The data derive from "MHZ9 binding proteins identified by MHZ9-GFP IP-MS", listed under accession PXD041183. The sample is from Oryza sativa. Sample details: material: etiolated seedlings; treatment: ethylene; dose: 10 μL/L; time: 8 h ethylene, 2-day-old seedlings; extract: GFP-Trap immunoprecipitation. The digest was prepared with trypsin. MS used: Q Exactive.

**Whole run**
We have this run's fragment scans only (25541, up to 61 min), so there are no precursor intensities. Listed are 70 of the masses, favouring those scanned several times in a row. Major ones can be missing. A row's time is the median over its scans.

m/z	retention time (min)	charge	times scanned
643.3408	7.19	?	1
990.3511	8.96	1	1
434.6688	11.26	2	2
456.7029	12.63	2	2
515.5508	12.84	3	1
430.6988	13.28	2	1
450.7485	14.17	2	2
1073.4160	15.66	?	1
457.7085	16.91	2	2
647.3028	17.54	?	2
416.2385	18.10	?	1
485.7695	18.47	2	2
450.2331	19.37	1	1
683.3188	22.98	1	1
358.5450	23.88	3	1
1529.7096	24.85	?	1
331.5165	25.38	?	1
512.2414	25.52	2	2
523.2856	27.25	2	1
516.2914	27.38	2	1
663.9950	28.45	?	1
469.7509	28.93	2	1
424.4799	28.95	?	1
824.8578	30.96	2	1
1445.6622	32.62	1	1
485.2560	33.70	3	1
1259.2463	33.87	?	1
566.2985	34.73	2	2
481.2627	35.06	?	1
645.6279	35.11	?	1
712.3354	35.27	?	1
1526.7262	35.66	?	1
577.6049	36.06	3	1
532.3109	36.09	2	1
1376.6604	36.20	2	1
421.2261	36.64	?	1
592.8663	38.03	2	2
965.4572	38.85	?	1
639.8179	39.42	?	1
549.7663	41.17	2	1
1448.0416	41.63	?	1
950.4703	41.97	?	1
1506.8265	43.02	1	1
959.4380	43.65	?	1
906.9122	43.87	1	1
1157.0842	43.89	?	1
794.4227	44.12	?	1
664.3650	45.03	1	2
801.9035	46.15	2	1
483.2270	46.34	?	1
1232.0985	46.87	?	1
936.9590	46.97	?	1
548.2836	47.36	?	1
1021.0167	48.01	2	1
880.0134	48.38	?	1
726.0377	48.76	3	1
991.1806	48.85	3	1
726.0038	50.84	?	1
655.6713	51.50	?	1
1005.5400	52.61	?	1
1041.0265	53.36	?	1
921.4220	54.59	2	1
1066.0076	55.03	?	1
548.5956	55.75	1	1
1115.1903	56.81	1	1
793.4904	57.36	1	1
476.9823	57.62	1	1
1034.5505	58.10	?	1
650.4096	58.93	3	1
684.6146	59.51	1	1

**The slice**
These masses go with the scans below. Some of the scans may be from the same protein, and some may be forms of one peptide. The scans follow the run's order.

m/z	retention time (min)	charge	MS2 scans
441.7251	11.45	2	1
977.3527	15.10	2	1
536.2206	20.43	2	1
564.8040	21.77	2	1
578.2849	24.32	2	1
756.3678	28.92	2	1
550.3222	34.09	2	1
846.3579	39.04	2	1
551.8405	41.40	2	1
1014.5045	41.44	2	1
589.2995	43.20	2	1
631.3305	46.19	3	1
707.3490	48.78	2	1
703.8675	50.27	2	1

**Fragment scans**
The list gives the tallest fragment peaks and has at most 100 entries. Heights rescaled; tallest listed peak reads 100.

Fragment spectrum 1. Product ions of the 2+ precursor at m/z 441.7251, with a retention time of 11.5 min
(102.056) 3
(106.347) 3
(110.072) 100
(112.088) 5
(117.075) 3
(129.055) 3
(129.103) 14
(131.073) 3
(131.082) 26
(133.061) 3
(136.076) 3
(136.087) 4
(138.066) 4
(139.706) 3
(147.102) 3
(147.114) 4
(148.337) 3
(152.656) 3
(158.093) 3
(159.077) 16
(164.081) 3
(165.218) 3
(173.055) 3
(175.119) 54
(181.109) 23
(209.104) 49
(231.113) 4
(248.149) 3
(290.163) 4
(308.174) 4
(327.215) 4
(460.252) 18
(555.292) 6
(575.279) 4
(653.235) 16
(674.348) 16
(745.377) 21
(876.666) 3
Assigned peaks: 175.119 = y1+ +R; 460.252 = y4+ +VAD; 575.279 = y5+ +D; 674.348 = y6+ +V; 209.104 = b2+ +HA; 308.174 = b3+ +V; 158.093 = y1-NH3+; 290.163 = b3-H2O+; 181.109 = a2+; 110.072 = immonium H; 112.088 = immonium R-NH3
Rank 1: HAVDVADR
ID confidence: firm, 99%
Source protein: Acyl-coenzyme A oxidase (Os06g0103500, A3B7J2)

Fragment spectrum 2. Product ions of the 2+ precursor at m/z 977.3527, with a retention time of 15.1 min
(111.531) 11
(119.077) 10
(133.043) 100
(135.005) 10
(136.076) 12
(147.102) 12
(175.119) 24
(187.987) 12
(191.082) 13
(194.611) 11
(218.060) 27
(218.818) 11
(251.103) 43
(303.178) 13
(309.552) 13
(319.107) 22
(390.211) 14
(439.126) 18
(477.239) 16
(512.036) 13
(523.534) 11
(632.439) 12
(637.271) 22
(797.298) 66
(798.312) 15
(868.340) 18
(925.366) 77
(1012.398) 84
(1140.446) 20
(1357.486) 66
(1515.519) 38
Assigned peaks: 175.119 = y1+ +R; 303.178 = y2+ +Q; 390.211 = y3+ +S; 477.239 = y4+ +S; 637.271 = y5+ +C(cam); 797.298 = y6+ +C(cam); 868.340 = y7+ +A; 925.366 = y8+ +G; 1012.398 = y9+ +S; 1140.446 = y10+ +Q; 1357.486 = y12+ +GC(cam); 439.126 = b3+ +DYC(cam); 251.103 = a2+; 218.060 = internal-C(cam)G; 319.107 = internal-C(cam)GT; 133.043 = immonium C(cam); 136.076 = immonium Y
Rank 1: DYC(cam)GTGC(cam)QSGAC(cam)C(cam)SSQR
ID confidence: firm, 99%
Source protein: Lectin (Os04g0173800, Q0JF21) (or a close relative)

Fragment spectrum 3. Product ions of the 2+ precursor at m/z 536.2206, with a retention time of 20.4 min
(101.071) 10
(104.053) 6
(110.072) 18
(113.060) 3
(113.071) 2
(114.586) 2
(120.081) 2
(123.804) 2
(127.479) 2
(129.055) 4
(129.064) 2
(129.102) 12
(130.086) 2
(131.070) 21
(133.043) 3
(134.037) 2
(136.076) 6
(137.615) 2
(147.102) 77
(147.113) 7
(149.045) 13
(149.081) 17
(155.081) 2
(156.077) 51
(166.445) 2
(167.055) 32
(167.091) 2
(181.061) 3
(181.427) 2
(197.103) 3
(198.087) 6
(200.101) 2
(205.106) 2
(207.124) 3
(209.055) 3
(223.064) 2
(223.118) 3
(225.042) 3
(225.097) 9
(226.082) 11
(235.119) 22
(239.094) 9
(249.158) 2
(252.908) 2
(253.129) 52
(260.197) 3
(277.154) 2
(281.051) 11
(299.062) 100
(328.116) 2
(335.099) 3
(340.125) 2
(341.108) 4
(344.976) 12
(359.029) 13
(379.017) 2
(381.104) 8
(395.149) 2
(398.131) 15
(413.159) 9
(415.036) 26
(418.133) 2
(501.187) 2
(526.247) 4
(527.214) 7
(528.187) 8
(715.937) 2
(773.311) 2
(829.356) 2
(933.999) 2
Assigned peaks: 156.077 = y1+ +H; 253.129 = y2+ +P; 413.159 = y3+ +C(cam); 526.247 = y4+ +I; 235.119 = y2-H2O+; 395.149 = y3-H2O+; 225.097 = b2-H2O+; 226.082 = b2-NH3+; 340.125 = b3-H2O+; 341.108 = b3-NH3+; 398.131 = b4-NH3+; 528.187 = b5-H2O+; 101.071 = a1+; 527.214 = precursor-H2O++; 104.053 = immonium M; 110.072 = immonium H; 133.043 = immonium C(cam)
Rank 1: QNDGMIC(cam)PH
ID confidence: firm, 99%
Source protein: Lectin (Os04g0173800, Q0JF21) (or a close relative)

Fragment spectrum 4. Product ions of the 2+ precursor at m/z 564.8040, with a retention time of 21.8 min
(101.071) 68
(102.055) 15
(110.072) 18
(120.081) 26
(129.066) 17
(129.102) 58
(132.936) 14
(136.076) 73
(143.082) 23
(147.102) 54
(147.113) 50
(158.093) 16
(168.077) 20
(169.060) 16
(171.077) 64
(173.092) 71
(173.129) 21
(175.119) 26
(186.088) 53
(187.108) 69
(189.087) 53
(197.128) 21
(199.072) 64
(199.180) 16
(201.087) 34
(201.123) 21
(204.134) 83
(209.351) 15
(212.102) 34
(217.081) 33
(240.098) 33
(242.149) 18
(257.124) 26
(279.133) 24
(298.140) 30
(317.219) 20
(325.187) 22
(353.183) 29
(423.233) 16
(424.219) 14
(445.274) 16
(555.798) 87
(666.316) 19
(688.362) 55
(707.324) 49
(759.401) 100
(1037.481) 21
Assigned peaks: 147.113 = y1+ +K; 204.134 = y2+ +G; 317.219 = y3+ +L; 445.274 = y4+ +Q; 688.362 = y6+ +NE; 759.401 = y7+ +A; 186.088 = b2+ +QG; 257.124 = b3+ +A; 129.102 = y1-H2O+; 187.108 = y2-NH3+; 168.077 = b2-H2O+; 169.060 = b2-NH3+; 240.098 = b3-NH3+; 353.183 = b4-NH3+; 423.233 = b5-H2O+; 424.219 = b5-NH3+; 666.316 = b7-H2O+; 101.071 = a1+; 158.093 = a2+; 555.798 = precursor-H2O++; 129.066 = internal-GA; 242.149 = internal-QL; 102.055 = immonium E
Rank 1: QGALANEQLGK
ID confidence: firm, 99%
Source protein: Acyl-coenzyme A oxidase (Os06g0103500, A3B7J2)

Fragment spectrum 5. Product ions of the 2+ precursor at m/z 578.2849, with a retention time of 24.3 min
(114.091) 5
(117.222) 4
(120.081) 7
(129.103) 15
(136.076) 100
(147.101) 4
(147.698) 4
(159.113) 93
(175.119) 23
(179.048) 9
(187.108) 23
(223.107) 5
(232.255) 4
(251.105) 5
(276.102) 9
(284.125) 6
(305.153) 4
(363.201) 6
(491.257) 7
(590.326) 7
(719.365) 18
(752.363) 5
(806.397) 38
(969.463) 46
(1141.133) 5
Assigned peaks: 175.119 = y1+ +R; 363.201 = y3+ +TS; 491.257 = y4+ +Q; 590.326 = y5+ +V; 719.365 = y6+ +E; 806.397 = y7+ +S; 969.463 = y8+ +Y; 187.108 = b2+ +SV; 159.113 = a2+; 223.107 = internal-YS-CO; 251.105 = internal-YS; 136.076 = immonium Y
Rank 1: SVYSEVQTSR
ID confidence: firm, 99%
Source protein: Pyrophosphate--fructose 6-phosphate 1-phosphotransferase subunit beta (PFP-BETA, A3BA88)

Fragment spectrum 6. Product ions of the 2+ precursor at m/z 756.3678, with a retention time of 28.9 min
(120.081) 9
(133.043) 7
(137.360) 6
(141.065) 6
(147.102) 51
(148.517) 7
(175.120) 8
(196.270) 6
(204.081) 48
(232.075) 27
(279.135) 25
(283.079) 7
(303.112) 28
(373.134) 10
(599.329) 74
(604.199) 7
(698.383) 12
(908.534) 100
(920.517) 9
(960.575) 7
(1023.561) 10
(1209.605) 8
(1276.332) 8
Assigned peaks: 175.120 = y1+ +R; 599.329 = y5+; 908.534 = y8+ +PIV; 1023.561 = y9+ +D; 232.075 = b2+ +C(cam)A; 303.112 = b3+ +A; 604.199 = b6+ +GED; 133.043 = a1+; 204.081 = a2+; 373.134 = internal-AGED
Rank 1: C(cam)AAGEDPIVPNNVR
ID confidence: firm, 99%
Source protein: Peroxidase (prx65, Q6AVZ8)

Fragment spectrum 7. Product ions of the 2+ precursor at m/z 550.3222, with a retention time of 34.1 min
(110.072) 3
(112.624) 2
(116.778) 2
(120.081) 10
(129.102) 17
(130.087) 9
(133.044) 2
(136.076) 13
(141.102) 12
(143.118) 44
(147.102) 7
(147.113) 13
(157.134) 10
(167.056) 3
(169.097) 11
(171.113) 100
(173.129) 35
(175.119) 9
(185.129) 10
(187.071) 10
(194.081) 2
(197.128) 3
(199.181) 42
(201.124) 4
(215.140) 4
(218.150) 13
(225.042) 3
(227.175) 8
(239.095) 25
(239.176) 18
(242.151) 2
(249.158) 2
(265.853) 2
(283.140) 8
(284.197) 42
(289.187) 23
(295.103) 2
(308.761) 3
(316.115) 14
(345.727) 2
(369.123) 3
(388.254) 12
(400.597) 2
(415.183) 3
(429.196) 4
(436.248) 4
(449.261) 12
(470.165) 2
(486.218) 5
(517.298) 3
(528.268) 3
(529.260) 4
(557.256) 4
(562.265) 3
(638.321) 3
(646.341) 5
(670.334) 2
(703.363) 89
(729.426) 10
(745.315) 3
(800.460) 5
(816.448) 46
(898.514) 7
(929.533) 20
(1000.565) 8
Assigned peaks: 147.113 = y1+ +K; 218.150 = y2+ +A; 289.187 = y3+ +A; 388.254 = y4+ +V; 517.298 = y5+ +E; 646.341 = y6+ +E; 703.363 = y7+ +G; 816.448 = y8+ +I; 929.533 = y9+ +L; 1000.565 = y10+ +A; 171.113 = b2+ +VA; 284.197 = b3+ +L; 129.102 = y1-H2O+; 130.087 = y1-NH3+; 201.124 = y2-NH3+; 143.118 = a2+; 157.134 = internal-AL-CO; 185.129 = internal-AL; 187.071 = internal-GE; 199.181 = internal-LI-CO; 227.175 = internal-LI; 242.151 = internal-VAA; 316.115 = internal-GEE; 415.183 = internal-GEEV; 429.196 = internal-IGEE
Rank 1: VALIGEEVAAK
ID confidence: firm, 99%
Source protein: Pyrophosphate--fructose 6-phosphate 1-phosphotransferase subunit beta (PFP-BETA, A3BA88)

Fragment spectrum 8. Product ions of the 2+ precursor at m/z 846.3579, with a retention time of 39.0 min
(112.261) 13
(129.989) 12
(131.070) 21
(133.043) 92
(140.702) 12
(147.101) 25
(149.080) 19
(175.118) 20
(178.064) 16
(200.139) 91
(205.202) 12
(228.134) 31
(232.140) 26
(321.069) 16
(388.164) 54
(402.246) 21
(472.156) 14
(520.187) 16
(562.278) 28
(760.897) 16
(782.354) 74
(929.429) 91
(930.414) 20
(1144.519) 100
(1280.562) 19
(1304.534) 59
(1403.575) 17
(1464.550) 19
Assigned peaks: 175.118 = y1+ +R; 232.140 = y2+ +G; 402.246 = y4+ +GL; 562.278 = y5+ +C(cam); 782.354 = y7+ +GY; 929.429 = y8+ +F; 1144.519 = y10+ +SQ; 1304.534 = y11+ +C(cam); 228.134 = b2+ +NL; 388.164 = b3+ +C(cam); 200.139 = a2+; 321.069 = internal-C(cam)C(cam); 133.043 = immonium C(cam)
Rank 1: NLC(cam)C(cam)SQFGYC(cam)GLGR
ID confidence: firm, 99%
Source protein: Lectin (Os04g0173800, Q0JF21) (or a close relative)

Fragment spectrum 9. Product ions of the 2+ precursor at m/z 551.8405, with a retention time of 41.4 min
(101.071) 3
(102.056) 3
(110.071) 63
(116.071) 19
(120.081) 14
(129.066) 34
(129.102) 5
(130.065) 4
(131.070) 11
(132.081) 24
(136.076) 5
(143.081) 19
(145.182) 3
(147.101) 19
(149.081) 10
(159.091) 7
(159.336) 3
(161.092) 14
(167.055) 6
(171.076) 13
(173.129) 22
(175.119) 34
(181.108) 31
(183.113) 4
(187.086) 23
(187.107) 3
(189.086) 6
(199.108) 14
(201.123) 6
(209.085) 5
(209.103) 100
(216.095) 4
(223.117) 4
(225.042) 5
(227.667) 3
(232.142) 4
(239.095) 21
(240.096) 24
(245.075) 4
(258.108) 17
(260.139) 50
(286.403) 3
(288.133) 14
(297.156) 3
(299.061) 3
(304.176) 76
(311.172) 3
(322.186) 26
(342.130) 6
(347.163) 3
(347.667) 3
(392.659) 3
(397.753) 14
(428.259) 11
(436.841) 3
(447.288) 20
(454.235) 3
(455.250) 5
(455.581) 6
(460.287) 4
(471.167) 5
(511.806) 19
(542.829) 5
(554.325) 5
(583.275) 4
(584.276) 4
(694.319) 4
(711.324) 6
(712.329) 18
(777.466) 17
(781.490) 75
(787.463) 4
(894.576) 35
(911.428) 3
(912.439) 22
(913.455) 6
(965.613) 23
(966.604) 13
Assigned peaks: 175.119 = y1+ +R; 781.490 = y7+; 894.576 = y8+ +L; 965.613 = y9+ +A; 209.103 = b2+ +HA; 322.186 = b3+ +L; 554.325 = y5-NH3+; 304.176 = b3-H2O+; 181.108 = a2+; 542.829 = precursor-H2O++; 187.107 = internal-SV; 110.071 = immonium H
Rank 1: HALPLPSVLR
ID confidence: good, 90%
Source protein: Pyrophosphate--fructose 6-phosphate 1-phosphotransferase subunit beta (PFP-BETA, A3BA88)

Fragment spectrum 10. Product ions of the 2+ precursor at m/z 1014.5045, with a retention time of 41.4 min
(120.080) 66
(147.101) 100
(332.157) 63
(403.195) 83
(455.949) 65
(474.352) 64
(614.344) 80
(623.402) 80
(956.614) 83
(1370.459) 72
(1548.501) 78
Assigned peaks: 614.344 = y6+; 332.157 = b3+ +SPF; 403.195 = b4+ +A; 120.080 = immonium F
Rank 1: SPFALADGPASSAAGNPGEIAK
ID confidence: tentative, 60%
Next best: something else, tentative, 40%
Source protein: Pyrophosphate--fructose 6-phosphate 1-phosphotransferase subunit beta (PFP-BETA, A3BA88), if the peptide is right

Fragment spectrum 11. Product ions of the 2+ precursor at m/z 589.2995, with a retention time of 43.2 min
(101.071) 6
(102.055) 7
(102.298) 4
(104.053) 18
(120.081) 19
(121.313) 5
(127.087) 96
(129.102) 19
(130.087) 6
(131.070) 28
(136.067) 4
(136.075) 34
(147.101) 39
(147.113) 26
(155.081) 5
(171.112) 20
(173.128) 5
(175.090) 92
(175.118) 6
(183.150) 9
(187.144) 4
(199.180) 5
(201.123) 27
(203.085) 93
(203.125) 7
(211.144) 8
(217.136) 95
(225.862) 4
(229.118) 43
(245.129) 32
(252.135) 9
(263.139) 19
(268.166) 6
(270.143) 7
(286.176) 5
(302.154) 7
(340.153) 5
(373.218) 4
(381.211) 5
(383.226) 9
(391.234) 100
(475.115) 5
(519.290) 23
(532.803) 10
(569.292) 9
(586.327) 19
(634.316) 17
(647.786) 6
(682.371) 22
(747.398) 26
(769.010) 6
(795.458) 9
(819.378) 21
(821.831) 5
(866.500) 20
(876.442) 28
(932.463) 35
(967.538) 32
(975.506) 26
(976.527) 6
Assigned peaks: 147.113 = y1+ +K; 391.234 = y3+ +PF; 519.290 = y5+ +GA; 634.316 = y6+ +D; 747.398 = y7+ +L; 876.442 = y8+ +E; 975.506 = y9+ +V; 203.085 = b2+ +AM; 302.154 = b3+ +V; 129.102 = y1-H2O+; 130.087 = y1-NH3+; 175.090 = a2+; 102.055 = immonium E; 104.053 = immonium M; 120.081 = immonium F
Rank 1: AMVELDGAPFK
ID confidence: firm, 99%
Source protein: Pyrophosphate--fructose 6-phosphate 1-phosphotransferase subunit beta (PFP-BETA, A3BA88)
Likely interfering peptide: LPTAILSTYAK/2 at m/z 589.34, with 211.144 = b2+; 381.211 = y3+; 383.226 = b4+; 569.292 = y5+; 682.371 = y6+; 795.458 = y7+; 866.500 = y8+; 967.538 = y9+

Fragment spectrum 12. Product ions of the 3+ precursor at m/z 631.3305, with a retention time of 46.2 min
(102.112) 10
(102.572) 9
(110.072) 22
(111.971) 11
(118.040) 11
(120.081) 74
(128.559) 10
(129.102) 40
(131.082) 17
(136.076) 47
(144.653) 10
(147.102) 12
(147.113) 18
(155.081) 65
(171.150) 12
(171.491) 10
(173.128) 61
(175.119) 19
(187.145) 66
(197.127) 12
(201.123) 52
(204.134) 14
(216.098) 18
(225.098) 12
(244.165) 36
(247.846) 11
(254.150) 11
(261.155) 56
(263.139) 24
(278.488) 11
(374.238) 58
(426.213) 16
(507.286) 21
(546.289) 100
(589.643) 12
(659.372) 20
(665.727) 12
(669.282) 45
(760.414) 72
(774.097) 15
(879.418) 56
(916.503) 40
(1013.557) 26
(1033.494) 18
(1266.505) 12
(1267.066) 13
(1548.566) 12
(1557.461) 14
Assigned peaks: 147.113 = y1+ +K; 204.134 = y2+ +G; 102.572 = y2++; 261.155 = y3+ +G; 131.082 = y3++; 374.238 = y4+ +I; 546.289 = y6+ +GD; 659.372 = y7+ +L; 760.414 = y8+ +T; 916.503 = y10+ +GV; 1013.557 = y11+ +P; 507.286 = y11++; 201.123 = b2+ +SL; 669.282 = b6+; 879.418 = b8+ +PL; 1033.494 = b10+ +PG; 129.102 = y1-H2O+; 173.128 = a2+; 155.081 = internal-PG; 225.098 = internal-HS; 254.150 = internal-PGV; 110.072 = immonium H
Rank 1: SLEDHSPLPGVTLGDIGGK
ID confidence: firm, 99%
Source protein: Acyl-coenzyme A oxidase (Os06g0103500, A3B7J2)

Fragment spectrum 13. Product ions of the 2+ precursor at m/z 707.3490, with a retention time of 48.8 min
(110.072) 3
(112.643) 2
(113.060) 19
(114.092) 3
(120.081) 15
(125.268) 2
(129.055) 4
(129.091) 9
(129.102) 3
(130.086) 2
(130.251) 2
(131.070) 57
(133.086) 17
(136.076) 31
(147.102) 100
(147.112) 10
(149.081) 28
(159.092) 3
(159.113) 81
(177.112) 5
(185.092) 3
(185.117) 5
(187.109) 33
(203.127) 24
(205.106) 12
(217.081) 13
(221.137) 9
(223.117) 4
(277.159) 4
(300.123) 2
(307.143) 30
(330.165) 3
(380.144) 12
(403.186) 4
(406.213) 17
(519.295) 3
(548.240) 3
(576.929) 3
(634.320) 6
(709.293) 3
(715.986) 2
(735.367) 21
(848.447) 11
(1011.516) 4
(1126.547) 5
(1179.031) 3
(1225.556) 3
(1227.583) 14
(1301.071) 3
Assigned peaks: 147.112 = y1+ +K; 307.143 = y2+ +C(cam); 406.213 = y3+ +V; 519.295 = y4+ +I; 634.320 = y5+ +D; 735.367 = y6+ +T; 848.447 = y7+ +I; 1011.516 = y8+ +Y; 1126.547 = y9+ +D; 1227.583 = y10+ +T; 187.109 = b2+ +SV; 403.186 = b4+ +TD; 129.102 = y1-H2O+; 130.086 = y1-NH3+; 548.240 = b5-H2O+; 159.113 = a2+; 217.081 = internal-TD; 330.165 = internal-ITD; 380.144 = internal-TDY; 136.076 = immonium Y
Rank 1: SVTDYITDIVC(cam)K
ID confidence: firm, 99%
Source protein: Pyrophosphate--fructose 6-phosphate 1-phosphotransferase subunit beta (PFP-BETA, A3BA88)

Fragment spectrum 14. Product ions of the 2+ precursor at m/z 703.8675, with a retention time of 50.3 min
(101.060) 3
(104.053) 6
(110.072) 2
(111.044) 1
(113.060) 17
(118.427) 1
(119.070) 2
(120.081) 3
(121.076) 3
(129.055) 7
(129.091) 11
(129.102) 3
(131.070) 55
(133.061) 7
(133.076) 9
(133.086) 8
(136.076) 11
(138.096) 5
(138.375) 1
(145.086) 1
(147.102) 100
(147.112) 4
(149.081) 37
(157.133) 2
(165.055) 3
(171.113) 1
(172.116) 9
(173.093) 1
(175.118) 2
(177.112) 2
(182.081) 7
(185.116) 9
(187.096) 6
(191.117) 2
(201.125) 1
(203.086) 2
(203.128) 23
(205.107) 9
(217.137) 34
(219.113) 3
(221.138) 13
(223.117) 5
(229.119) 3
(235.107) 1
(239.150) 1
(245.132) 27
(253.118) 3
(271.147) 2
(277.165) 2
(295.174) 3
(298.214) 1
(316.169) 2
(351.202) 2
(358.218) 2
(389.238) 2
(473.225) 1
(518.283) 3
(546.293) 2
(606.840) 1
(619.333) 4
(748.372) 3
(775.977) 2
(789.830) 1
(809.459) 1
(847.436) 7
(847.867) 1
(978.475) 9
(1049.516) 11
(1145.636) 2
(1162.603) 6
Assigned peaks: 147.112 = y1+ +K; 389.238 = y3+ +LE; 518.283 = y4+ +E; 619.333 = y5+ +T; 748.372 = y6+ +E; 847.436 = y7+ +V; 978.475 = y8+ +M; 1049.516 = y9+ +A; 1162.603 = y10+ +I; 245.132 = b2+ +ML; 358.218 = b3+ +I; 129.102 = y1-H2O+; 217.137 = a2+; 298.214 = internal-LIA; 316.169 = internal-IAM; 473.225 = internal-ETEL; 104.053 = immonium M
Rank 1: MLIAMVETELEK
ID confidence: firm, 99%
Source protein: Pyrophosphate--fructose 6-phosphate 1-phosphotransferase subunit beta (PFP-BETA, A3BA88)

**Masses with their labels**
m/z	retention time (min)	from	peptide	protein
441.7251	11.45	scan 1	HAVDVADR	Acyl-coenzyme A oxidase (A3B7J2)
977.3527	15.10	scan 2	DYC(cam)GTGC(cam)QSGAC(cam)C(cam)SSQR	Os04g0173800 (or a close relative)
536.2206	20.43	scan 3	QNDGMIC(cam)PH	Os04g0173800 (or a close relative)
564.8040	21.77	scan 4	QGALANEQLGK	Acyl-coenzyme A oxidase (A3B7J2)
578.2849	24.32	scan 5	SVYSEVQTSR	PFP-BETA
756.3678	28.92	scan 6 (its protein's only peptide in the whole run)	C(cam)AAGEDPIVPNNVR	prx65 (rests on one peptide)
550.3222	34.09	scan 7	VALIGEEVAAK	PFP-BETA
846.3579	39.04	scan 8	NLC(cam)C(cam)SQFGYC(cam)GLGR	Os04g0173800 (or a close relative)
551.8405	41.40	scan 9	HALPLPSVLR	PFP-BETA
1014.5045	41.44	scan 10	SPFALADGPASSAAGNPGEIAK (uncertain)	PFP-BETA, if the peptide is right
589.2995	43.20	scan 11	AMVELDGAPFK	PFP-BETA
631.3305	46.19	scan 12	SLEDHSPLPGVTLGDIGGK	Acyl-coenzyme A oxidase (A3B7J2)
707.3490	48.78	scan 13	SVTDYITDIVC(cam)K	PFP-BETA
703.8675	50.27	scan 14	MLIAMVETELEK	PFP-BETA

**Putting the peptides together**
- Scans 1, 4 and 12: 3 peptides of Acyl-coenzyme A oxidase (Os06g0103500, A3B7J2). These scans cover residues 35-42, 215-233 and 586-596 of its 669 residues.
- Scans 2, 3 and 8: 3 peptides of Lectin (Os04g0173800, Q0JF21). These scans cover residues 34-73 of its 227 residues. Each could also come from a close relative.
- Scans 5, 7, 9, 11, 13 and 14: 6 peptides of Pyrophosphate--fructose 6-phosphate 1-phosphotransferase subunit beta (PFP-BETA, A3BA88). These scans cover residues 28-37, 40-49, 293-303, 309-320, 409-420 and 514-524 of its 567 residues. Scan 10 may belong here too.